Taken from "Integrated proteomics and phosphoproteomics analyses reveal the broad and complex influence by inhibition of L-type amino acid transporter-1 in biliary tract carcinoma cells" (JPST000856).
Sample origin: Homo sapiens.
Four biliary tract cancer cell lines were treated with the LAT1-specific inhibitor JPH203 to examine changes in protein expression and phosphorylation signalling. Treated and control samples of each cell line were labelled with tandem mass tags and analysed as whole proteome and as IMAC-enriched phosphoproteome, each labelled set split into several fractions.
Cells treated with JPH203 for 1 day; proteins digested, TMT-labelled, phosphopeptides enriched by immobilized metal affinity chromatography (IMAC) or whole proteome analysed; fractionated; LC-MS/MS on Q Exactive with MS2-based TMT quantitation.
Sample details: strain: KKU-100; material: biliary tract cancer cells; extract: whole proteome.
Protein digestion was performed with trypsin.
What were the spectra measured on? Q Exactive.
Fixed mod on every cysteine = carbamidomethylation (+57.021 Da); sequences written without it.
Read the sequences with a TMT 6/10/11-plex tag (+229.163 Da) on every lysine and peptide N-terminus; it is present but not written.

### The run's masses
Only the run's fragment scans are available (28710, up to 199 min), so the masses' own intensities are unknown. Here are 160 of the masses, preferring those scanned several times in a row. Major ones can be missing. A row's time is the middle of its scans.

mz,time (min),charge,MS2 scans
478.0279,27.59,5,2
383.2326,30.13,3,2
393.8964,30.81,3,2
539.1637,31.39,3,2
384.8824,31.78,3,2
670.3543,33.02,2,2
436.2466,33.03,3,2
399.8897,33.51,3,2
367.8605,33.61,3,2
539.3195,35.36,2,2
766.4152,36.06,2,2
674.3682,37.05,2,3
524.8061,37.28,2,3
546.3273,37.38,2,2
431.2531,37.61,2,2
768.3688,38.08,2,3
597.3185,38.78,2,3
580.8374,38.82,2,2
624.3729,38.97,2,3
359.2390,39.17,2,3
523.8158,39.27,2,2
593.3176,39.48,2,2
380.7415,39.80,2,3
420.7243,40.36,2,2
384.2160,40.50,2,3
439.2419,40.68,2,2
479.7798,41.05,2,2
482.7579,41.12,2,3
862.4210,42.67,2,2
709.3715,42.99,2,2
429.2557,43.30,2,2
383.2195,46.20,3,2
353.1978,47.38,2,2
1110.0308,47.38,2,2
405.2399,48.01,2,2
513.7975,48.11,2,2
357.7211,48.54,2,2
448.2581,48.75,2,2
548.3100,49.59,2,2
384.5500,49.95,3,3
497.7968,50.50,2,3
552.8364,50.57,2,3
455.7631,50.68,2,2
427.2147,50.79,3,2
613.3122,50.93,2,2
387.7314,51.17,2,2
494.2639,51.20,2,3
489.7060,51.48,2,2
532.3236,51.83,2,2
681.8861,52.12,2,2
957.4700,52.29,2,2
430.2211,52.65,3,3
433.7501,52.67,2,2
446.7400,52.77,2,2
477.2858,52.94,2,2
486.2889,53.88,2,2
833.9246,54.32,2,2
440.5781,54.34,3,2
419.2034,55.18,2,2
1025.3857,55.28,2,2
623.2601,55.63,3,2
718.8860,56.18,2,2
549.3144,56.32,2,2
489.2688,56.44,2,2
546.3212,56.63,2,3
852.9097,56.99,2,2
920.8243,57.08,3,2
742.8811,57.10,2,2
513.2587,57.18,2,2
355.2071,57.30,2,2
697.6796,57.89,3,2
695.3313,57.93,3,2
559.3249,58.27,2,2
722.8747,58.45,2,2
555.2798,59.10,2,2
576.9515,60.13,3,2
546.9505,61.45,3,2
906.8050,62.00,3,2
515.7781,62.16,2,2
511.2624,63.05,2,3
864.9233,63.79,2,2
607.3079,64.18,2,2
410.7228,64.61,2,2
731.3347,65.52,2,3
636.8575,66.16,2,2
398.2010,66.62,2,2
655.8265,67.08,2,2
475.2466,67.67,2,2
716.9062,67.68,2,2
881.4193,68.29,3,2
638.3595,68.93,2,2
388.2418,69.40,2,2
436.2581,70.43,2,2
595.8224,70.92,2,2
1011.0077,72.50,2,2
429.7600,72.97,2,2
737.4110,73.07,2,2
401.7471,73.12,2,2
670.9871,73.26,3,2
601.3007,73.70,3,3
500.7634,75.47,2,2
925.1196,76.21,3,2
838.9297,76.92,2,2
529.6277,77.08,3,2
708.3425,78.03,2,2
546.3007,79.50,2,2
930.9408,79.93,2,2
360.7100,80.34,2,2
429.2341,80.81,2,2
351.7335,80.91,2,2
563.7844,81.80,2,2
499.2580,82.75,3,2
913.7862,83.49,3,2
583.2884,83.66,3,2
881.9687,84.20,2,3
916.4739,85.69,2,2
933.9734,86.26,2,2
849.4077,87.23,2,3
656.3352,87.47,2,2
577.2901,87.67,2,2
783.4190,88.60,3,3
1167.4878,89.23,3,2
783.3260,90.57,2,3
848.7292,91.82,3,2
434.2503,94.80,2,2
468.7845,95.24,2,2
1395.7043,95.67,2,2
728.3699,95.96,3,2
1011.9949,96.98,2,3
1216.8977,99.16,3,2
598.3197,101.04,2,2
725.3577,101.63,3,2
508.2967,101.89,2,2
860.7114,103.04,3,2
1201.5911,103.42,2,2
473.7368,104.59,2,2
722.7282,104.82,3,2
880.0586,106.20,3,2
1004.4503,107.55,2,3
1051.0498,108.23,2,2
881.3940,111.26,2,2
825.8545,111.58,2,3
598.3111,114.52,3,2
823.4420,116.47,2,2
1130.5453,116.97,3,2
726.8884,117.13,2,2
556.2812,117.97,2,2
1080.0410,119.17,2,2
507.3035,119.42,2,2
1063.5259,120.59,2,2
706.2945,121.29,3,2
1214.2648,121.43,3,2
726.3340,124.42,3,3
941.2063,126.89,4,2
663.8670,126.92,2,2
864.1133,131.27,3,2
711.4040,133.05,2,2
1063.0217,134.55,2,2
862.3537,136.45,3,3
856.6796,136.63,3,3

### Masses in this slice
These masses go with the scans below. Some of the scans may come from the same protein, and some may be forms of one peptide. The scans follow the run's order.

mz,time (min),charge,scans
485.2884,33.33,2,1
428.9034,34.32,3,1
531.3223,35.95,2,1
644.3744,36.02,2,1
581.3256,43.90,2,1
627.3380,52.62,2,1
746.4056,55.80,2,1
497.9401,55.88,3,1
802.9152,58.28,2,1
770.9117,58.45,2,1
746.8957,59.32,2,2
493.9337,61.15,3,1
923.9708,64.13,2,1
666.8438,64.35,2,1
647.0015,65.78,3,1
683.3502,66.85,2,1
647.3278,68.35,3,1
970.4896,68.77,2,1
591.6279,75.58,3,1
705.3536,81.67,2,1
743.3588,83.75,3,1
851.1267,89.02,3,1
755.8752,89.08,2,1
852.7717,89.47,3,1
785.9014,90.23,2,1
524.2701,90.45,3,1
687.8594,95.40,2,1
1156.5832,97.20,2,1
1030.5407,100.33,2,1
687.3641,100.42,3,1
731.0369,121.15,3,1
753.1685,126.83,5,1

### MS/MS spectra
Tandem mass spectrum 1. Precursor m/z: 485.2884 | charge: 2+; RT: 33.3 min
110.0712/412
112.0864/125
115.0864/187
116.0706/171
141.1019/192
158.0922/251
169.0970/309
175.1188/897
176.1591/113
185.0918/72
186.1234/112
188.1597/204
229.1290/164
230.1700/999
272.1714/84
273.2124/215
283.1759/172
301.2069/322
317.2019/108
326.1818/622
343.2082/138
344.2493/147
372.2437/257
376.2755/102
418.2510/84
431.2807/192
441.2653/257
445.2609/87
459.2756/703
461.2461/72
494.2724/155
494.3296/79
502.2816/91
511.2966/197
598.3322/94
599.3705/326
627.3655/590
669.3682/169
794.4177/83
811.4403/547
Best hit: ASAPAAPR
Reliability: 0.95
Other contenders: -
Matched peaks: [(175.1188, "y1"), (272.1714, "y2"), (343.2082, "y3"), (511.2966, "y5"), (669.3682, "y7"), (301.2069, "b1"), (459.2756, "b3"), (627.3655, "b5"), (158.0922, "y1-NH3"), (326.1818, "y3-NH3"), (494.2724, "y5-NH3"), (441.2653, "b3-H2O"), (273.2124, "a1"), (431.2807, "a3"), (599.3705, "a5"), (141.1019, "int AP-CO"), (169.0970, "int AP"), (112.0864, "imm R-NH3"), (230.1700, "tag ion")]

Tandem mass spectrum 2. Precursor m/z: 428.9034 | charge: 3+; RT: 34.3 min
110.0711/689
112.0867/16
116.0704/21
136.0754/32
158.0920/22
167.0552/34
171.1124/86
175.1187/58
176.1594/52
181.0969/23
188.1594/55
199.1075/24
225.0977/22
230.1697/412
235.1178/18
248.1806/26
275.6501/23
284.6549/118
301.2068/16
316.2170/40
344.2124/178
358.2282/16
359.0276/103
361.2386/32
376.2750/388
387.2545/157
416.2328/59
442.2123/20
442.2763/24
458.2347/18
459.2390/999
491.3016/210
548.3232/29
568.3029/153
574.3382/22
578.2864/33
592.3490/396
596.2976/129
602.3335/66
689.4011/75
Best hit: NDHPTDK
Reliability: 0.99
Other contenders: -
Matched peaks: [(376.2750, "y1"), (491.3016, "y2"), (592.3490, "y3"), (689.4011, "y4"), (344.2124, "b1"), (459.2390, "b2"), (596.2976, "b3"), (574.3382, "y3-H2O"), (442.2123, "b2-NH3"), (578.2864, "b3-H2O"), (316.2170, "a1"), (568.3029, "a3"), (171.1124, "int PT-CO"), (181.0969, "int PT-H2O"), (199.1075, "int PT"), (235.1178, "int HP"), (110.0711, "imm H"), (230.1697, "tag ion")]

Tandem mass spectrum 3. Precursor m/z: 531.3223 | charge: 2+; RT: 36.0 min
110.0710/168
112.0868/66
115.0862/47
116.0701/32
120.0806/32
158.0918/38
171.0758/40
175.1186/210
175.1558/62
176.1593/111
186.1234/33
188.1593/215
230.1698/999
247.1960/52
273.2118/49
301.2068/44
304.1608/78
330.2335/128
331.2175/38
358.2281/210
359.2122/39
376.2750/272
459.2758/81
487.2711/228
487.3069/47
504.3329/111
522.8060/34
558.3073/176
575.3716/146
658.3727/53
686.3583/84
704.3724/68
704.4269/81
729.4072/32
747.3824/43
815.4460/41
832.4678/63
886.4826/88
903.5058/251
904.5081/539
Best hit: AAN[Deamidated]AAGK
Reliability: 0.95
Other contenders: -
Matched peaks: [(376.2750, "y1"), (504.3329, "y3"), (575.3716, "y4"), (301.2068, "b1"), (487.2711, "b3"), (558.3073, "b4"), (487.3069, "y3-NH3"), (273.2118, "a1"), (459.2758, "a3"), (522.8060, "precursor-NH3^2"), (230.1698, "tag ion")]

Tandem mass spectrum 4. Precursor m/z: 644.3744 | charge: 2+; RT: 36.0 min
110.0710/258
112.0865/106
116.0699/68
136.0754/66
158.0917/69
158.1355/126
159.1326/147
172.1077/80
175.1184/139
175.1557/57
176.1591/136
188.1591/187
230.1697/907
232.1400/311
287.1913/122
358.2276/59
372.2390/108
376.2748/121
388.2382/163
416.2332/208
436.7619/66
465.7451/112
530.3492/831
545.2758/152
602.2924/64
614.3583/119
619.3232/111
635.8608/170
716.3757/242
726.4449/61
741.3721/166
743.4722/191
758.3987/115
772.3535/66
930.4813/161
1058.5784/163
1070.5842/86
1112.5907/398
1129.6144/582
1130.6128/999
Best hit: GEEGRPGK
Reliability: 0.99
Other contenders: -
Matched peaks: [(376.2748, "y1"), (530.3492, "y3"), (743.4722, "y5"), (372.2390, "y5^2"), (436.7619, "y6^2"), (287.1913, "b1"), (416.2332, "b2"), (545.2758, "b3"), (602.2924, "b4"), (758.3987, "b5"), (726.4449, "y5-NH3"), (741.3721, "b5-NH3"), (388.2382, "a2"), (635.8608, "precursor-NH3^2"), (112.0865, "imm R-NH3"), (230.1697, "tag ion")]

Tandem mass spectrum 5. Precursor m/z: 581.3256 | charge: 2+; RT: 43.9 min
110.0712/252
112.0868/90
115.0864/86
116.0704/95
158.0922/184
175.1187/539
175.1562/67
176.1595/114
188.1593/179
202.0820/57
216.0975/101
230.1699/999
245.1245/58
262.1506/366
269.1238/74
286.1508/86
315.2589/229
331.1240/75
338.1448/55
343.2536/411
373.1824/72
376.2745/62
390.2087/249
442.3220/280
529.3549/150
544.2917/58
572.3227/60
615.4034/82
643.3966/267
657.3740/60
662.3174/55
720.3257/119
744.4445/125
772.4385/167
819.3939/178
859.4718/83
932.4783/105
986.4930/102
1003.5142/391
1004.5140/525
Best hit: LVSNESQR
Reliability: 0.99
Other contenders: -
Matched peaks: [(175.1187, "y1"), (390.2087, "y3"), (720.3257, "y6"), (819.3939, "y7"), (343.2536, "b1"), (442.3220, "b2"), (529.3549, "b3"), (643.3966, "b4"), (772.4385, "b5"), (859.4718, "b6"), (158.0922, "y1-NH3"), (286.1508, "y2-NH3"), (373.1824, "y3-NH3"), (315.2589, "a1"), (615.4034, "a4"), (744.4445, "a5"), (572.3227, "precursor-H2O^2"), (202.0820, "int SN"), (216.0975, "int SQ"), (331.1240, "int SNE"), (112.0868, "imm R-NH3"), (230.1699, "tag ion")]

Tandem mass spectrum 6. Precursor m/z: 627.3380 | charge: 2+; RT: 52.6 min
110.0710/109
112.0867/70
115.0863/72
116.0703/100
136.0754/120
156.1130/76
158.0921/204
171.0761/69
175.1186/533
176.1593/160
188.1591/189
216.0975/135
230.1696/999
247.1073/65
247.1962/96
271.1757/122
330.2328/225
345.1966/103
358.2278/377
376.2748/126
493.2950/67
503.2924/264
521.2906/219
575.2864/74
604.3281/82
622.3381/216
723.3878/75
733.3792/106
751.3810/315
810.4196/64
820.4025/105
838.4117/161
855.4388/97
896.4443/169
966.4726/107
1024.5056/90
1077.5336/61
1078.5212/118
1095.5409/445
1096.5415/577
Best hit: QYTESQLR
Reliability: 0.99
Other contenders: -
Matched peaks: [(175.1186, "y1"), (503.2924, "y4"), (733.3792, "y6"), (896.4443, "y7"), (358.2278, "b1"), (521.2906, "b2"), (622.3381, "b3"), (751.3810, "b4"), (838.4117, "b5"), (966.4726, "b6"), (158.0921, "y1-NH3"), (271.1757, "y2-NH3"), (604.3281, "b3-H2O"), (820.4025, "b5-H2O"), (330.2328, "a1"), (493.2950, "a2"), (723.3878, "a4"), (810.4196, "a5"), (216.0975, "int SQ"), (112.0867, "imm R-NH3"), (136.0754, "imm Y"), (230.1696, "tag ion")]

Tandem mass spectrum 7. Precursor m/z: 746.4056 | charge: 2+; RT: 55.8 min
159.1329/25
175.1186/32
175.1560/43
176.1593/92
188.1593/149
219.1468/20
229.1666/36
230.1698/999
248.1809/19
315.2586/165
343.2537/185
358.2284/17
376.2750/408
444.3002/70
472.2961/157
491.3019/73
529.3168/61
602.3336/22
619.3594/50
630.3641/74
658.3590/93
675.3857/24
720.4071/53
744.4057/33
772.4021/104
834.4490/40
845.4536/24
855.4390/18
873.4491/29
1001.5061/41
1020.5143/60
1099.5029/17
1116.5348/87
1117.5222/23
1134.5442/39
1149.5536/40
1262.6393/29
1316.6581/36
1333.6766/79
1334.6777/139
Best hit: LEGENTQDK
Reliability: 0.99
Other contenders: -
Matched peaks: [(376.2750, "y1"), (491.3019, "y2"), (619.3594, "y3"), (720.4071, "y4"), (834.4490, "y5"), (1020.5143, "y7"), (1149.5536, "y8"), (343.2537, "b1"), (472.2961, "b2"), (529.3168, "b3"), (658.3590, "b4"), (772.4021, "b5"), (873.4491, "b6"), (1001.5061, "b7"), (1116.5348, "b8"), (602.3336, "y3-NH3"), (855.4390, "b6-H2O"), (1099.5029, "b8-NH3"), (315.2586, "a1"), (444.3002, "a2"), (630.3641, "a4"), (744.4057, "a5"), (845.4536, "a6"), (230.1698, "tag ion")]

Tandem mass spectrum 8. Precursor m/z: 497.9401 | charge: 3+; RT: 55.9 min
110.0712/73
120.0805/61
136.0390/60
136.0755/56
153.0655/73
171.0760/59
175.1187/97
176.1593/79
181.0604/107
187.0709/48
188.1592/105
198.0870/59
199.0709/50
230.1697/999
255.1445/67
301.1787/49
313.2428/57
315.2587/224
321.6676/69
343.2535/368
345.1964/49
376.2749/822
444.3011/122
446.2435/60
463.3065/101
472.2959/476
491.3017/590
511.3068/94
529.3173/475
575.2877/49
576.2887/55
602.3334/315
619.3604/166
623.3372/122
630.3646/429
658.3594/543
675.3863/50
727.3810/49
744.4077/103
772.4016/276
Same neutral mass as scan 7, at another charge and at about the same time. Recurring here: that scan's b1, b2, b3, b4, b5, y1, y2 and y3.
Best hit: LEGENTQDK
Reliability: 0.99
Other contenders: -
Matched peaks: [(376.2749, "y1"), (491.3017, "y2"), (619.3604, "y3"), (575.2877, "y8^2"), (343.2535, "b1"), (472.2959, "b2"), (529.3173, "b3"), (658.3594, "b4"), (772.4016, "b5"), (602.3334, "y3-NH3"), (301.1787, "y3-H2O^2"), (511.3068, "b3-H2O"), (315.2587, "a1"), (444.3011, "a2"), (630.3646, "a4"), (744.4077, "a5"), (187.0709, "int EG"), (230.1697, "tag ion")]

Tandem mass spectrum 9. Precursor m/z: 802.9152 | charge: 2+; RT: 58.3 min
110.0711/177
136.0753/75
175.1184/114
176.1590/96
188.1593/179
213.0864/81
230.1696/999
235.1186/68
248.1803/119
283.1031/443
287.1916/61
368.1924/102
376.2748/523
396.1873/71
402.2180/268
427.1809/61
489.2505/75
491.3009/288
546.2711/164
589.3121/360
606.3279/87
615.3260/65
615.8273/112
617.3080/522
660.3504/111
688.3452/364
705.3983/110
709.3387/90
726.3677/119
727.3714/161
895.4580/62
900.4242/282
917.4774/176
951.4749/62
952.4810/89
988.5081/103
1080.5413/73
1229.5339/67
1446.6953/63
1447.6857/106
Best hit: GDSGAAPDVDDK
Reliability: 0.99
Other contenders: -
Matched peaks: [(376.2748, "y1"), (491.3009, "y2"), (606.3279, "y3"), (705.3983, "y4"), (917.4774, "y6"), (988.5081, "y7"), (287.1916, "b1"), (402.2180, "b2"), (489.2505, "b3"), (546.2711, "b4"), (617.3080, "b5"), (688.3452, "b6"), (900.4242, "b8"), (589.3121, "a5"), (660.3504, "a6"), (213.0864, "int PD"), (427.1809, "int PDVD"), (230.1696, "tag ion")]

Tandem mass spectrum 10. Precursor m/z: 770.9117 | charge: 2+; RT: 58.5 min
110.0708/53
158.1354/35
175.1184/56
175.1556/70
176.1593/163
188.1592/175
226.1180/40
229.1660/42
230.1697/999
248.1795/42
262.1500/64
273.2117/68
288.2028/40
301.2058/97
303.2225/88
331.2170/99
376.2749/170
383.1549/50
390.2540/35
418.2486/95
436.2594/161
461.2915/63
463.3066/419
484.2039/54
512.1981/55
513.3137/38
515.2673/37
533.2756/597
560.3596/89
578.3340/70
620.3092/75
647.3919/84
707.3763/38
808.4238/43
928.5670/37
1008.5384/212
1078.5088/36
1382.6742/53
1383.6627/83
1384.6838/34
Best hit: TSN[Deamidated]SLTEDSK
Reliability: 0.99
Other contenders: -
Matched peaks: [(376.2749, "y1"), (463.3066, "y2"), (578.3340, "y3"), (707.3763, "y4"), (808.4238, "y5"), (1008.5384, "y7"), (331.2170, "b1"), (418.2486, "b2"), (533.2756, "b3"), (620.3092, "b4"), (1078.5088, "b8"), (515.2673, "b3-H2O"), (303.2225, "a1"), (390.2540, "a2"), (230.1697, "tag ion")]

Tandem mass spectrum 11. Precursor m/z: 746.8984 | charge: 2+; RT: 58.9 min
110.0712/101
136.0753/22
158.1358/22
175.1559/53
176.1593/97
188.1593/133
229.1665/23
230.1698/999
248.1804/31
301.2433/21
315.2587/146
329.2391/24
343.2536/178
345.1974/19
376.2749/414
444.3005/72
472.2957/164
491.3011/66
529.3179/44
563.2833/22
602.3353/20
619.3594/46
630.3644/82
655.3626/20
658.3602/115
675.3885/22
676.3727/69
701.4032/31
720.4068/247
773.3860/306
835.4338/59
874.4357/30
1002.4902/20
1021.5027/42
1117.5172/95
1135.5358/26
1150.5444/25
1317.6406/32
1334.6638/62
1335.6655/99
Against scan 8, the neutral mass is about 0.98 Da heavier. The peaks in common include scan 8's b1, b2, b3, b4, y1, y2 and y3. Shifted by that mass: scan 8's b5 to 773.3860.
Best hit: LEGEN[Deamidated]TQDK
Reliability: 0.99
Other contenders: -
Matched peaks: [(376.2749, "y1"), (491.3011, "y2"), (619.3594, "y3"), (720.4068, "y4"), (835.4338, "y5"), (1021.5027, "y7"), (1150.5444, "y8"), (343.2536, "b1"), (472.2957, "b2"), (529.3179, "b3"), (658.3602, "b4"), (773.3860, "b5"), (874.4357, "b6"), (1002.4902, "b7"), (1117.5172, "b8"), (602.3353, "y3-NH3"), (315.2587, "a1"), (444.3005, "a2"), (630.3644, "a4"), (230.1698, "tag ion")]

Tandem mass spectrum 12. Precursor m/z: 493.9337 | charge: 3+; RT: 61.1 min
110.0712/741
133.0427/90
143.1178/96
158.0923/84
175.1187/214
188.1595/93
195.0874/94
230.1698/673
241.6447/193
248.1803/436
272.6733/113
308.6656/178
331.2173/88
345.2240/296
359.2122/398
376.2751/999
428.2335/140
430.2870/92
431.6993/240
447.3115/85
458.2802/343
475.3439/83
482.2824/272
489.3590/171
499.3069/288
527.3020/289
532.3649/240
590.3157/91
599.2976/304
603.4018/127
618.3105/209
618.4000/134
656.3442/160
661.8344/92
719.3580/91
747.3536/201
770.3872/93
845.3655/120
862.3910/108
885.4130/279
Best hit: DRDMDELK
Reliability: 0.99
Other contenders: -
Matched peaks: [(376.2751, "y1"), (489.3590, "y2"), (618.4000, "y3"), (308.6656, "b3^2"), (862.3910, "b5"), (431.6993, "b5^2"), (599.2976, "b3-NH3"), (845.3655, "b5-NH3"), (230.1698, "tag ion")]

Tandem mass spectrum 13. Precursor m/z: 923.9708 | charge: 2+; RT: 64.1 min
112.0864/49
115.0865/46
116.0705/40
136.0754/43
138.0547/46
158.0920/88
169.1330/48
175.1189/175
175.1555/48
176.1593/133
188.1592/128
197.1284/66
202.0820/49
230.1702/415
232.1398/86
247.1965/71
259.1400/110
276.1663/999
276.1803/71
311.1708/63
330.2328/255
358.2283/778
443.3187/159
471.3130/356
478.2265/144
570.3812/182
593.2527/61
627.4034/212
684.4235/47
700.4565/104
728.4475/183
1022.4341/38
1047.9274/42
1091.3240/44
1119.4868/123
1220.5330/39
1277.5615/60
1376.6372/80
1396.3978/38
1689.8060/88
Best hit: QIVGTPVNSEDSDTR
Reliability: 0.99
Other contenders: -
Matched peaks: [(175.1189, "y1"), (276.1663, "y2"), (478.2265, "y4"), (593.2527, "y5"), (1022.4341, "y9"), (1119.4868, "y10"), (1220.5330, "y11"), (1277.5615, "y12"), (1376.6372, "y13"), (358.2283, "b1"), (471.3130, "b2"), (570.3812, "b3"), (627.4034, "b4"), (728.4475, "b5"), (158.0920, "y1-NH3"), (259.1400, "y2-NH3"), (330.2328, "a1"), (443.3187, "a2"), (700.4565, "a5"), (169.1330, "int PV-CO"), (197.1284, "int PV"), (202.0820, "int NS"), (311.1708, "int PVN"), (112.0864, "imm R-NH3"), (230.1702, "tag ion")]

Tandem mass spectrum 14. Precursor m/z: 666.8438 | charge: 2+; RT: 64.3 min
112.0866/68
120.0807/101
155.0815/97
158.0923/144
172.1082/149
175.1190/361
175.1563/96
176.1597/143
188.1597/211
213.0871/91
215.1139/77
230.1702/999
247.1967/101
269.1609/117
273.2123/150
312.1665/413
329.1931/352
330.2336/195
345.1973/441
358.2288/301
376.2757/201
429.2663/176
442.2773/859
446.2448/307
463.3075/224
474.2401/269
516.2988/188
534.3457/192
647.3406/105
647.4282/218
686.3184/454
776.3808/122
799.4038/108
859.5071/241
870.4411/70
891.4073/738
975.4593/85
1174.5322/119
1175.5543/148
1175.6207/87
Best hit: QASMEDIPGR
Reliability: 0.99
Other contenders: -
Matched peaks: [(175.1190, "y1"), (329.1931, "y3"), (442.2773, "y4"), (975.4593, "y9"), (358.2288, "b1"), (429.2663, "b2"), (516.2988, "b3"), (647.3406, "b4"), (776.3808, "b5"), (891.4073, "b6"), (158.0923, "y1-NH3"), (215.1139, "y2-NH3"), (312.1665, "y3-NH3"), (330.2336, "a1"), (155.0815, "int PG"), (112.0866, "imm R-NH3"), (230.1702, "tag ion")]
Further peaks fit a co-eluting peptide: DEPDIASK, charge 2, m/z 666.87; its peaks: y1 376.2757, y2 463.3075, b2 474.2401, y3 534.3457, y4 647.4282, b4 686.3184, b5 799.4038, y6 859.5071, b6 870.4411

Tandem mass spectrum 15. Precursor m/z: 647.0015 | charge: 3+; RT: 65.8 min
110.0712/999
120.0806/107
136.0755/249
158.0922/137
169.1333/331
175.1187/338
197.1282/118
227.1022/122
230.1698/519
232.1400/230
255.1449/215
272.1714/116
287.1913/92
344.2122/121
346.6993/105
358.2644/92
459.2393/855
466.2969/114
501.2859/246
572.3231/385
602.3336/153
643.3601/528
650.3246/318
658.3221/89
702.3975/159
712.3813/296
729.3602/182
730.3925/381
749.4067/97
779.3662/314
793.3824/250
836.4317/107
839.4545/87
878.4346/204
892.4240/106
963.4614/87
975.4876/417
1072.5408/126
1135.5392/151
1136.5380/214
Best hit: NDIASHPPVEGSYAPR
Reliability: 0.99
Other contenders: -
Matched peaks: [(175.1187, "y1"), (272.1714, "y2"), (650.3246, "y6"), (779.3662, "y7"), (878.4346, "y8"), (975.4876, "y9"), (1072.5408, "y10"), (344.2122, "b1"), (459.2393, "b2"), (572.3231, "b3"), (643.3601, "b4"), (730.3925, "b5"), (158.0922, "y1-NH3"), (255.1449, "y2-NH3"), (712.3813, "b5-H2O"), (702.3975, "a5"), (169.1333, "int PV-CO"), (197.1282, "int PV"), (110.0712, "imm H"), (136.0755, "imm Y"), (230.1698, "tag ion")]

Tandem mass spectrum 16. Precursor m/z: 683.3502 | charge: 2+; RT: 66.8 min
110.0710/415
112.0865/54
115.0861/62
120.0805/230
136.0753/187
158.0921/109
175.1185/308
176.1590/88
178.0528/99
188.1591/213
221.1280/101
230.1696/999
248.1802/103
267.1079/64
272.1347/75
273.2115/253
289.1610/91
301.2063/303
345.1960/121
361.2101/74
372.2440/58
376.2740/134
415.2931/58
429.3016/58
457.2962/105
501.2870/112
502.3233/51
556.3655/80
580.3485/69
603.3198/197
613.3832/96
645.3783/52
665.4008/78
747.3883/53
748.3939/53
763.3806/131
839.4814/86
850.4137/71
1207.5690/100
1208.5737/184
Best hit: AAEFN[Deamidated]SNLNR
Reliability: 0.99
Other contenders: -
Matched peaks: [(175.1185, "y1"), (289.1610, "y2"), (603.3198, "y5"), (301.2063, "b1"), (372.2440, "b2"), (501.2870, "b3"), (763.3806, "b5"), (850.4137, "b6"), (158.0921, "y1-NH3"), (272.1347, "y2-NH3"), (273.2115, "a1"), (112.0865, "imm R-NH3"), (120.0805, "imm F"), (230.1696, "tag ion")]

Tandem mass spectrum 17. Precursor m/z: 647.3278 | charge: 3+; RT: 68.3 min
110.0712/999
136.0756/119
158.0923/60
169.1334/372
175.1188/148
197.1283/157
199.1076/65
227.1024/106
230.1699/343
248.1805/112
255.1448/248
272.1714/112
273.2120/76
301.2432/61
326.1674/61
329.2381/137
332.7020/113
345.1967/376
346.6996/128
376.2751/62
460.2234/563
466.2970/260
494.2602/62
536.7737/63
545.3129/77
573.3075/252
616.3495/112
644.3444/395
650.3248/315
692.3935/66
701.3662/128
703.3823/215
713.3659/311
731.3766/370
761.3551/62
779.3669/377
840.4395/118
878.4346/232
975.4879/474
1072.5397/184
Against scan 15, this peptide measures about 0.98 Da heavier. The peaks in common include that scan's y1, y2, y6, y7, y8, y9 and y10. Shifted by that mass: scan 15's b1 to 345.1967, b2 to 460.2234, b3 to 573.3075, b4 to 644.3444, b5 to 731.3766.
Best hit: N[Deamidated]DIASHPPVEGSYAPR
Reliability: 0.99
Other contenders: -
Matched peaks: [(175.1188, "y1"), (272.1714, "y2"), (650.3248, "y6"), (779.3669, "y7"), (878.4346, "y8"), (975.4879, "y9"), (1072.5397, "y10"), (536.7737, "y10^2"), (345.1967, "b1"), (460.2234, "b2"), (573.3075, "b3"), (644.3444, "b4"), (731.3766, "b5"), (158.0923, "y1-NH3"), (255.1448, "y2-NH3"), (761.3551, "y7-H2O"), (713.3659, "b5-H2O"), (545.3129, "a3"), (616.3495, "a4"), (703.3823, "a5"), (169.1334, "int PV-CO"), (197.1283, "int PV"), (110.0712, "imm H"), (136.0756, "imm Y"), (230.1699, "tag ion")]

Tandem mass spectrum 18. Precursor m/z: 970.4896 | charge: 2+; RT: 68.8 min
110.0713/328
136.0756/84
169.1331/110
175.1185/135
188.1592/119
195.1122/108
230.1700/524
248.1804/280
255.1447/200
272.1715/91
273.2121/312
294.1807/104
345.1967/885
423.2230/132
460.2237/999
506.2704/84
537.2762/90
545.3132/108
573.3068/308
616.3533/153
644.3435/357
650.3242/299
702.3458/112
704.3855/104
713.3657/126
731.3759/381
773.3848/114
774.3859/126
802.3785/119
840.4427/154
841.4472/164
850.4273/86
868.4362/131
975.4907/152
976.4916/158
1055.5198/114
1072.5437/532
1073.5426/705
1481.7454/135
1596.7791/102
The same neutral mass as scan 17, at another charge and at about the same time. The peaks in common include that scan's b3, b4, b5, y1, y2, y6, y9 and y10.
Best hit: N[Deamidated]DIASHPPVEGSYAPR
Reliability: 0.99
Other contenders: -
Matched peaks: [(175.1185, "y1"), (272.1715, "y2"), (506.2704, "y4"), (650.3242, "y6"), (975.4907, "y9"), (1072.5437, "y10"), (345.1967, "b1"), (460.2237, "b2"), (573.3068, "b3"), (644.3435, "b4"), (731.3759, "b5"), (868.4362, "b6"), (255.1447, "y2-NH3"), (1055.5198, "y10-NH3"), (713.3657, "b5-H2O"), (850.4273, "b6-H2O"), (545.3132, "a3"), (616.3533, "a4"), (840.4427, "a6"), (195.1122, "int PP"), (294.1807, "int PPV"), (423.2230, "int PPVE"), (110.0713, "imm H"), (136.0756, "imm Y"), (230.1700, "tag ion"), (841.4472, "a6+i"), (976.4916, "y9+i"), (1073.5426, "y10+i")]

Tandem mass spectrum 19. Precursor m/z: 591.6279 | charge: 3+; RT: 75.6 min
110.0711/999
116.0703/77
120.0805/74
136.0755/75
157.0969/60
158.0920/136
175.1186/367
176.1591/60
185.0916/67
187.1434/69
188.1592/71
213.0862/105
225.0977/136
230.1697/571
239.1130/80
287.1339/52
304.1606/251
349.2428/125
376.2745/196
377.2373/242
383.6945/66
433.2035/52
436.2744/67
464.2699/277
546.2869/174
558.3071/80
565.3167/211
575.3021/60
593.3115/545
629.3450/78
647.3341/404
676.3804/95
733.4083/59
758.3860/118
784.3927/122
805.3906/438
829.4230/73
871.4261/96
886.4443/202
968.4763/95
Best hit: FSEPDPSHTLEER
Reliability: 0.99
Other contenders: -
Matched peaks: [(175.1186, "y1"), (304.1606, "y2"), (433.2035, "y3"), (546.2869, "y4"), (647.3341, "y5"), (784.3927, "y6"), (871.4261, "y7"), (968.4763, "y8"), (377.2373, "b1"), (464.2699, "b2"), (593.3115, "b3"), (805.3906, "b5"), (158.0920, "y1-NH3"), (287.1339, "y2-NH3"), (383.6945, "y6-H2O^2"), (575.3021, "b3-H2O"), (349.2428, "a1"), (436.2744, "a2"), (565.3167, "a3"), (157.0969, "int PS-CO"), (185.0916, "int PS"), (213.0862, "int PD"), (225.0977, "int SH"), (239.1130, "int HT"), (110.0711, "imm H"), (120.0805, "imm F"), (230.1697, "tag ion")]

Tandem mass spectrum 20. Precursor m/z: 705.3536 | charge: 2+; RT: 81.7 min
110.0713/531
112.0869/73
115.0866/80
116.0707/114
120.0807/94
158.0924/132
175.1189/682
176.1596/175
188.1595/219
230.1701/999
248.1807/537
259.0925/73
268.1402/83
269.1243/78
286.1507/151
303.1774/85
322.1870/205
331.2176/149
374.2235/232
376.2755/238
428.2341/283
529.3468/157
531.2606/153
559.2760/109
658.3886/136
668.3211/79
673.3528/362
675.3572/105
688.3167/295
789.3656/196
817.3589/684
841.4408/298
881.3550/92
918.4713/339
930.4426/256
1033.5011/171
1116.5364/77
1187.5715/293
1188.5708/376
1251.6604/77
Best hit: M[Oxidation]DMEEIIQR
Reliability: 0.99
Other contenders: -
Matched peaks: [(175.1189, "y1"), (303.1774, "y2"), (529.3468, "y4"), (658.3886, "y5"), (918.4713, "y7"), (1033.5011, "y8"), (881.3550, "b5"), (158.0924, "y1-NH3"), (286.1507, "y2-NH3"), (428.2341, "b2-CH4SO"), (559.2760, "b3-CH4SO"), (688.3167, "b4-CH4SO"), (817.3589, "b5-CH4SO"), (930.4426, "b6-CH4SO"), (673.3528, "precursor-CH4SO^2"), (112.0869, "imm R-NH3"), (230.1701, "tag ion")]

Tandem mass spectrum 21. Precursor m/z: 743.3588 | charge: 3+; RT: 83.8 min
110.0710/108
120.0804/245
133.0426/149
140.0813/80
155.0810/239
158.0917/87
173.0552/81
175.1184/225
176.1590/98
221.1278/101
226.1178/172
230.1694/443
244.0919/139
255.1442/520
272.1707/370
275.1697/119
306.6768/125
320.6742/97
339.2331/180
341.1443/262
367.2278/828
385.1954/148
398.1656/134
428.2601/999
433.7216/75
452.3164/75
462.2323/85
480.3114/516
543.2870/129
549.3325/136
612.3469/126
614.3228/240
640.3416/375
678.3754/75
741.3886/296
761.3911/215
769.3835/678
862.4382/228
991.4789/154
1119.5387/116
Best hit: HLCEPGADGAETFADGVPR
Reliability: 0.99
Other contenders: -
Matched peaks: [(175.1184, "y1"), (272.1707, "y2"), (428.2601, "y4"), (543.2870, "y5"), (614.3228, "y6"), (761.3911, "y7"), (862.4382, "y8"), (991.4789, "y9"), (1119.5387, "y11"), (367.2278, "b1"), (480.3114, "b2"), (640.3416, "b3"), (320.6742, "b3^2"), (769.3835, "b4"), (385.1954, "b4^2"), (433.7216, "b5^2"), (462.2323, "b6^2"), (158.0917, "y1-NH3"), (255.1442, "y2-NH3"), (339.2331, "a1"), (452.3164, "a2"), (612.3469, "a3"), (741.3886, "a4"), (155.0810, "int PG"), (173.0552, "int DG"), (226.1178, "int PGA"), (244.0919, "int GAD"), (341.1443, "int PGAD"), (398.1656, "int PGADG"), (110.0710, "imm H"), (120.0804, "imm F"), (133.0426, "imm C(cam)"), (230.1694, "tag ion")]

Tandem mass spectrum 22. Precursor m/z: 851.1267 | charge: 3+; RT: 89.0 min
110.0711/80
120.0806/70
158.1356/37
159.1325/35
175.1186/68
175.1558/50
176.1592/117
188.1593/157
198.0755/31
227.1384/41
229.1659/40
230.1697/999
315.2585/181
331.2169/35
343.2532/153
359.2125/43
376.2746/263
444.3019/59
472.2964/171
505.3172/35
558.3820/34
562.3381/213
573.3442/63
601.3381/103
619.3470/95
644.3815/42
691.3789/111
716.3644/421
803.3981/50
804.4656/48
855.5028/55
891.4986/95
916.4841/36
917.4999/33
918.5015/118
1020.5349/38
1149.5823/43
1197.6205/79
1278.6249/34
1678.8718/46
Best hit: IEEN[Deamidated]SLKEEESIEGEK
Reliability: 0.99
Other contenders: -
Matched peaks: [(376.2746, "y1"), (505.3172, "y2"), (562.3381, "y3"), (691.3789, "y4"), (804.4656, "y5"), (891.4986, "y6"), (1020.5349, "y7"), (1149.5823, "y8"), (1278.6249, "y9"), (918.5015, "y12^2"), (343.2532, "b1"), (472.2964, "b2"), (601.3381, "b3"), (716.3644, "b4"), (803.3981, "b5"), (916.4841, "b6"), (315.2585, "a1"), (444.3019, "a2"), (573.3442, "a3"), (558.3820, "int SLK"), (230.1697, "tag ion")]

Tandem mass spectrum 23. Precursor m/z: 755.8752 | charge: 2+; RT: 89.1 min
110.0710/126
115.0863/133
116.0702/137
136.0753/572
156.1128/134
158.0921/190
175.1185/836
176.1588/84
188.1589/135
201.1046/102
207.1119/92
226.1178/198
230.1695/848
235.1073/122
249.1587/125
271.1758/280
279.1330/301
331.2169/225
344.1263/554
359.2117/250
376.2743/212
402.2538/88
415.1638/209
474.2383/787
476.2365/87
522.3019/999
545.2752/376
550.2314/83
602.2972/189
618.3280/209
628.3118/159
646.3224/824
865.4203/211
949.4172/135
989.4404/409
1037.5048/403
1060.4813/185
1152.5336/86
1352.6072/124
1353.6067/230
Best hit: EDATPMDAYLR
Reliability: 0.99
Other contenders: -
Matched peaks: [(175.1185, "y1"), (522.3019, "y4"), (865.4203, "y7"), (1037.5048, "y9"), (1152.5336, "y10"), (359.2117, "b1"), (474.2383, "b2"), (545.2752, "b3"), (646.3224, "b4"), (989.4404, "b7"), (1060.4813, "b8"), (158.0921, "y1-NH3"), (271.1758, "y2-NH3"), (628.3118, "b4-H2O"), (331.2169, "a1"), (618.3280, "a4"), (207.1119, "int AY-CO"), (235.1073, "int AY"), (344.1263, "int PMD"), (415.1638, "int PMDA"), (136.0753, "imm Y"), (230.1695, "tag ion")]

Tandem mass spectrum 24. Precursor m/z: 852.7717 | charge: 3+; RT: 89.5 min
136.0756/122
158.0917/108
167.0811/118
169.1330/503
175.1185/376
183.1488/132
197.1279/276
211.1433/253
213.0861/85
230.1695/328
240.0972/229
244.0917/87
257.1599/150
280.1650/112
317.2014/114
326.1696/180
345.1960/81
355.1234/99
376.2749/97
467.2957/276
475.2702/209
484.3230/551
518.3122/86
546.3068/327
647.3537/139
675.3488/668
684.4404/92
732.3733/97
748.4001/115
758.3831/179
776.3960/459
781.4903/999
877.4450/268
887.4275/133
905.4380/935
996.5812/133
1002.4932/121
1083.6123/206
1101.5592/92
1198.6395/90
Best hit: SGTAETEPVEQDSSQPSLPLVR
Reliability: 0.99
Other contenders: -
Matched peaks: [(175.1185, "y1"), (484.3230, "y4"), (684.4404, "y6"), (781.4903, "y7"), (996.5812, "y9"), (1083.6123, "y10"), (1198.6395, "y11"), (317.2014, "b1"), (475.2702, "b3"), (546.3068, "b4"), (675.3488, "b5"), (776.3960, "b6"), (905.4380, "b7"), (1002.4932, "b8"), (1101.5592, "b9"), (158.0917, "y1-NH3"), (257.1599, "y2-NH3"), (467.2957, "y4-NH3"), (758.3831, "b6-H2O"), (887.4275, "b7-H2O"), (518.3122, "a4"), (647.3537, "a5"), (748.4001, "a6"), (877.4450, "a7"), (169.1330, "int PV-CO"), (183.1488, "int LP-CO"), (197.1279, "int PV"), (211.1433, "int LP"), (244.0917, "int QD"), (326.1696, "int EPV"), (230.1695, "tag ion")]

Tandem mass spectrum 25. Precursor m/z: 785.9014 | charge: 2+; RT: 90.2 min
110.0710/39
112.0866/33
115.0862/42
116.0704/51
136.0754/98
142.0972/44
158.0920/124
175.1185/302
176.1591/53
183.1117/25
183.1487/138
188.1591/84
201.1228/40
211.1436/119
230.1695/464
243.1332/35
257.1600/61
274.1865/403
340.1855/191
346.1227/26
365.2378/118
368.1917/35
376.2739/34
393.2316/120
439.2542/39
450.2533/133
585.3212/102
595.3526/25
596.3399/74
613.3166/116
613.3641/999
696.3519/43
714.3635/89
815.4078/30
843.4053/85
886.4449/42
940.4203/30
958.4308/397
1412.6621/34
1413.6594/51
Best hit: YGYTEDPLEVR
Reliability: 0.99
Other contenders: -
Matched peaks: [(175.1185, "y1"), (274.1865, "y2"), (613.3641, "y5"), (393.2316, "b1"), (450.2533, "b2"), (613.3166, "b3"), (714.3635, "b4"), (843.4053, "b5"), (958.4308, "b6"), (158.0920, "y1-NH3"), (257.1600, "y2-NH3"), (595.3526, "y5-H2O"), (596.3399, "y5-NH3"), (696.3519, "b4-H2O"), (940.4203, "b6-H2O"), (365.2378, "a1"), (585.3212, "a3"), (815.4078, "a5"), (183.1487, "int PL-CO"), (211.1436, "int PL"), (243.1332, "int LE"), (340.1855, "int PLE"), (346.1227, "int TED"), (439.2542, "int PLEV"), (112.0866, "imm R-NH3"), (136.0754, "imm Y"), (230.1695, "tag ion")]

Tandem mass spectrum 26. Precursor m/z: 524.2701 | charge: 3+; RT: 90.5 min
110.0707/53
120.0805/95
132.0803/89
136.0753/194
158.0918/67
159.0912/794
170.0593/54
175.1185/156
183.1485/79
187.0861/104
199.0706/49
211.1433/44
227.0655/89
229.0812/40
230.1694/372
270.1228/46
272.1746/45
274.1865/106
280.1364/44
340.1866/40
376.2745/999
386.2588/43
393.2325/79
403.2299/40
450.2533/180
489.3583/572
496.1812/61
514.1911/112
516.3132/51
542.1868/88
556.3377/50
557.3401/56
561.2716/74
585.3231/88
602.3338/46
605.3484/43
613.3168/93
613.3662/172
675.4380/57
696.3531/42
The same neutral mass as scan 25, in a different charge state and at about the same time. Shared peaks include scan 25's b1, b2, b3, y1, y2 and y5.
Best hit: YGYTEDPLEVR
Reliability: 0.99
Other contenders: -
Matched peaks: [(175.1185, "y1"), (274.1865, "y2"), (403.2299, "y3"), (516.3132, "y4"), (613.3662, "y5"), (561.2716, "y9^2"), (393.2325, "b1"), (450.2533, "b2"), (613.3168, "b3"), (158.0918, "y1-NH3"), (696.3531, "b4-H2O"), (585.3231, "a3"), (340.1866, "int PLE"), (136.0753, "imm Y"), (230.1694, "tag ion")]

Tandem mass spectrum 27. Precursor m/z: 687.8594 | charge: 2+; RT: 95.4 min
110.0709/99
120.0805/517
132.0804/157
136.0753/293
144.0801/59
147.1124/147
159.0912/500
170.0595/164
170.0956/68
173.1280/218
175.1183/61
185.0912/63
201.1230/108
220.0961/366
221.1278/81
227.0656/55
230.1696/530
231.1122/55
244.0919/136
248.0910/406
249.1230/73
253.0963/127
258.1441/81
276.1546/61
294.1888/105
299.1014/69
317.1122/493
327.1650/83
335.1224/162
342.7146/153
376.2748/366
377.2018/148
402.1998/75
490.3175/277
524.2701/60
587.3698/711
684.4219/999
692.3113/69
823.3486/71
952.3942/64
Best hit: no confident match

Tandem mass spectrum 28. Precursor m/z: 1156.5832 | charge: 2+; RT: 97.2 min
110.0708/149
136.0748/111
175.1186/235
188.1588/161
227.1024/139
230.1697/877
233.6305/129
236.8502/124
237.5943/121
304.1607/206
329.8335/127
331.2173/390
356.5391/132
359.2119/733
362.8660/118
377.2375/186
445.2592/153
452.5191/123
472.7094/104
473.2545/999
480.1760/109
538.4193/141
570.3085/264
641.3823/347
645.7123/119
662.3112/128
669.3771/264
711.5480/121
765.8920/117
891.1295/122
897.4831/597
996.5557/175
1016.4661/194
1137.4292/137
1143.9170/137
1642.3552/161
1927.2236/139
Best hit: ENPVLDVVSNPEQTAGEER
Reliability: 0.99
Other contenders: -
Matched peaks: [(175.1186, "y1"), (304.1607, "y2"), (662.3112, "y6"), (1016.4661, "y9"), (359.2119, "b1"), (473.2545, "b2"), (570.3085, "b3"), (669.3771, "b4"), (897.4831, "b6"), (996.5557, "b7"), (331.2173, "a1"), (445.2592, "a2"), (641.3823, "a4"), (227.1024, "int PE"), (230.1697, "tag ion")]

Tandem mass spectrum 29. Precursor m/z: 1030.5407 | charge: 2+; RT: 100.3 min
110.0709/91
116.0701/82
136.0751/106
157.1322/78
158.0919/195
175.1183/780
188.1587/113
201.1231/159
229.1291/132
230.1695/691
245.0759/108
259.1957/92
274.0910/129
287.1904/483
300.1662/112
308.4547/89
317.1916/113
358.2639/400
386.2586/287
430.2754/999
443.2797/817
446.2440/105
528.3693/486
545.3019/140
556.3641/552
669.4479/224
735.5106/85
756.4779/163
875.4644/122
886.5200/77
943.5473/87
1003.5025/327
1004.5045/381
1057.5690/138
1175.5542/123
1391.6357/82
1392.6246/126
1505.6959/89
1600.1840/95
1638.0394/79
Best hit: GVGIISEGN[Deamidated]ETVEDIAAR
Reliability: 0.99
Other contenders: -
Matched peaks: [(175.1183, "y1"), (317.1916, "y3"), (430.2754, "y4"), (545.3019, "y5"), (1003.5025, "y9"), (1175.5542, "y11"), (1391.6357, "y13"), (287.1904, "b1"), (386.2586, "b2"), (443.2797, "b3"), (556.3641, "b4"), (669.4479, "b5"), (756.4779, "b6"), (1057.5690, "b9"), (158.0919, "y1-NH3"), (229.1291, "y2-NH3"), (300.1662, "y3-NH3"), (259.1957, "a1"), (358.2639, "a2"), (528.3693, "a4"), (201.1231, "int IS"), (245.0759, "int N[Deamidated]E"), (230.1695, "tag ion"), (1004.5045, "y9+i")]

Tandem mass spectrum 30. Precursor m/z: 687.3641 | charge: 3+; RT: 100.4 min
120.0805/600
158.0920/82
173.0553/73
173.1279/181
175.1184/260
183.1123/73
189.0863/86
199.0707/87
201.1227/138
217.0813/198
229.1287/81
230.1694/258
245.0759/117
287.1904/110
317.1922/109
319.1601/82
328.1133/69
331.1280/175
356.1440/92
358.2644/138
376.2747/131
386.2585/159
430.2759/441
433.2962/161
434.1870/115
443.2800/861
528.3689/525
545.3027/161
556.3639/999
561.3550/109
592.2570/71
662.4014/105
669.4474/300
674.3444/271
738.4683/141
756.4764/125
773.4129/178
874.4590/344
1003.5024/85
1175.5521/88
Same neutral mass as scan 29, at another charge and at about the same time. Recurring here: that scan's b5, b6, y1, y3, y4, y5, y9 and y11.
Best hit: GVGIISEGN[Deamidated]ETVEDIAAR
Reliability: 0.95
Other contenders: -
Matched peaks: [(175.1184, "y1"), (317.1922, "y3"), (430.2759, "y4"), (545.3027, "y5"), (674.3444, "y6"), (773.4129, "y7"), (874.4590, "y8"), (1003.5024, "y9"), (1175.5521, "y11"), (287.1904, "b1"), (386.2585, "b2"), (443.2800, "b3"), (556.3639, "b4"), (669.4474, "b5"), (756.4764, "b6"), (158.0920, "y1-NH3"), (229.1287, "y2-NH3"), (738.4683, "b6-H2O"), (358.2644, "a2"), (528.3689, "a4"), (173.0553, "int GN[Deamidated]"), (173.1279, "int IS-CO"), (183.1123, "int IS-H2O"), (189.0863, "int SE-CO"), (199.0707, "int SE-H2O"), (201.1227, "int IS"), (217.0813, "int SE"), (245.0759, "int N[Deamidated]E"), (230.1694, "tag ion")]

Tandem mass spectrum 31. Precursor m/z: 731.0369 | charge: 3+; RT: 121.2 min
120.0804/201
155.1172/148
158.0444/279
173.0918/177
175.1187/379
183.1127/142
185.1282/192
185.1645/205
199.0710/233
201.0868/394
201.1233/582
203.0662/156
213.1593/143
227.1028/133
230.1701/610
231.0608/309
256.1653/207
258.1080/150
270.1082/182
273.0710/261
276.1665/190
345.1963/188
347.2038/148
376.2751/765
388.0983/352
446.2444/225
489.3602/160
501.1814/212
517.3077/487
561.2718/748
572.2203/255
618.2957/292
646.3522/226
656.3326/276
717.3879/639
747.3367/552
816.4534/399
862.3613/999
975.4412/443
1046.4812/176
Best hit: DTN[Deamidated]GEN[Deamidated]IAESLVAEGLATR
Reliability: 0.99
Other contenders: -
Matched peaks: [(175.1187, "y1"), (276.1665, "y2"), (347.2038, "y3"), (517.3077, "y5"), (646.3522, "y6"), (717.3879, "y7"), (816.4534, "y8"), (345.1963, "b1"), (446.2444, "b2"), (561.2718, "b3"), (618.2957, "b4"), (747.3367, "b5"), (862.3613, "b6"), (975.4412, "b7"), (1046.4812, "b8"), (173.0918, "int AT"), (183.1127, "int SL-H2O"), (185.1282, "int IA"), (185.1645, "int LV-CO"), (201.0868, "int AE"), (201.1233, "int SL"), (213.1593, "int LV"), (258.1080, "int AEG"), (230.1701, "tag ion")]

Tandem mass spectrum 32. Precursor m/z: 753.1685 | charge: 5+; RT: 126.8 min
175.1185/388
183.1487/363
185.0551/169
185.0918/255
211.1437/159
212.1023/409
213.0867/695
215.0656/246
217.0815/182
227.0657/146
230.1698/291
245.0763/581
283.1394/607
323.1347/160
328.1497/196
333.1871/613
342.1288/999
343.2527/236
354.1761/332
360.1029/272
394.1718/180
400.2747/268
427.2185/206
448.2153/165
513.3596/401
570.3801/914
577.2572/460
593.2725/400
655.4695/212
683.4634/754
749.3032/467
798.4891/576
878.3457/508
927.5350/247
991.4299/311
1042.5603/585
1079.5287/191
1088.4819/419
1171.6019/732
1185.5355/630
Best hit: LGLGIDEDEVAAEEPNAAVPDEIPPLEGDEDASR
Reliability: 0.99
Other contenders: -
Matched peaks: [(175.1185, "y1"), (333.1871, "y3"), (448.2153, "y4"), (577.2572, "y5"), (749.3032, "y7"), (878.3457, "y8"), (991.4299, "y9"), (1088.4819, "y10"), (1185.5355, "y11"), (593.2725, "y11^2"), (343.2527, "b1"), (400.2747, "b2"), (513.3596, "b3"), (570.3801, "b4"), (683.4634, "b5"), (798.4891, "b6"), (927.5350, "b7"), (1042.5603, "b8"), (1171.6019, "b9"), (655.4695, "a5"), (183.1487, "int IP-CO"), (185.0918, "int PD-CO"), (211.1437, "int IP"), (212.1023, "int PN"), (213.0867, "int PD"), (217.0815, "int DE-CO"), (227.0657, "int DE-H2O"), (245.0763, "int DE"), (283.1394, "int PNA"), (342.1288, "int PDE"), (354.1761, "int PNAA"), (360.1029, "int DED"), (230.1698, "tag ion")]

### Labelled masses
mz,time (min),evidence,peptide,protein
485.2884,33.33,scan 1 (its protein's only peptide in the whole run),ASAPAAPR,EXD3 (rests on one peptide)
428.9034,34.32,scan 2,NDHPTDK,ZNF638
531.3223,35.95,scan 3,AAN[Deamidated]AAGK,DNTTIP2
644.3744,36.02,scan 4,GEEGRPGK,CHD4
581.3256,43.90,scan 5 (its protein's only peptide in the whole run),LVSNESQR,EARS2 (rests on one peptide)
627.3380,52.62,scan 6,QYTESQLR,TP53BP1
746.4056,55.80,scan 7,LEGENTQDK,SND1
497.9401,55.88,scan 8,LEGENTQDK,SND1
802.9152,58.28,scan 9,GDSGAAPDVDDK,TP53BP1
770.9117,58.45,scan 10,TSN[Deamidated]SLTEDSK,TP53BP1
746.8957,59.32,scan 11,LEGEN[Deamidated]TQDK,SND1
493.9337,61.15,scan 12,DRDMDELK,ATP1A1
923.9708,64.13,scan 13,QIVGTPVNSEDSDTR,DNTTIP2
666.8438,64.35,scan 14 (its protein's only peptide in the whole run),QASMEDIPGR,LXN (rests on one peptide)
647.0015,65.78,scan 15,NDIASHPPVEGSYAPR,SND1
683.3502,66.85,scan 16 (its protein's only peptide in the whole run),AAEFN[Deamidated]SNLNR,PHF10 (rests on one peptide)
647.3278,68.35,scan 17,N[Deamidated]DIASHPPVEGSYAPR,SND1
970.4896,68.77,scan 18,N[Deamidated]DIASHPPVEGSYAPR,SND1
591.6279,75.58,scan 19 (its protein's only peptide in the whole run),FSEPDPSHTLEER,SMOC1 (rests on one peptide)
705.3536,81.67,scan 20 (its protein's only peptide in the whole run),M[Oxidation]DMEEIIQR,PAIP1 (rests on one peptide)
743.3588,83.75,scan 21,HLCEPGADGAETFADGVPR,CHD4 (or a close relative)
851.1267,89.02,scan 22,IEEN[Deamidated]SLKEEESIEGEK,CHD4
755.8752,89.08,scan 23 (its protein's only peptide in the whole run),EDATPMDAYLR,OTUD4 (rests on one peptide)
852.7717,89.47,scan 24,SGTAETEPVEQDSSQPSLPLVR,TP53BP1
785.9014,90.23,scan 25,YGYTEDPLEVR,ZNF638
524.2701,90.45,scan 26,YGYTEDPLEVR,ZNF638
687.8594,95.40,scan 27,unknown,-
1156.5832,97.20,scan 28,ENPVLDVVSNPEQTAGEER,TP53BP1
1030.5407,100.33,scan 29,GVGIISEGN[Deamidated]ETVEDIAAR,ATP1A1 (or a close relative)
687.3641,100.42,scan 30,GVGIISEGN[Deamidated]ETVEDIAAR,ATP1A1 (or a close relative)
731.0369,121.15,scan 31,DTN[Deamidated]GEN[Deamidated]IAESLVAEGLATR,SND1
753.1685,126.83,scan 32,LGLGIDEDEVAAEEPNAAVPDEIPPLEGDEDASR,HSP90AB1

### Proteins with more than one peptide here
- Scans 2, 25 and 26: 2 peptides of Zinc finger protein 638 (ZNF638, Q14966). These scans cover residues 217-227 and 1799-1805 of its 1978 residues.
- Scans 3 and 13: 2 peptides of Deoxynucleotidyltransferase terminal-interacting protein 2 (DNTTIP2, Q5QJE6). These scans cover residues 228-242 and 740-746 of its 756 residues.
- Scans 4, 21 and 22: 3 peptides of Chromodomain-helicase-DNA-binding protein 4 (CHD4, Q14839). These scans cover residues 680-687, 1466-1484 and 1566-1581 of its 1912 residues. 1 of the peptides could also come from a close relative.
- Scans 6, 9, 10, 24 and 28: 5 peptides of TP53-binding protein 1 (TP53BP1, Q12888). These scans cover residues 55-73, 818-839, 859-868, 973-984 and 1774-1781 of its 1972 residues.
- Scans 7, 8, 11, 15, 17, 18 and 31: 3 peptides of Staphylococcal nuclease domain-containing protein 1 (SND1, Q7KZF4). These scans cover residues 117-135, 378-386 and 716-731 of its 910 residues.
- Scans 12, 29 and 30: 2 peptides of Sodium/potassium-transporting ATPase subunit alpha-1 (ATP1A1, P05023). These scans cover residues 29-36 and 630-647 of its 1023 residues. 1 of the peptides could also come from a close relative.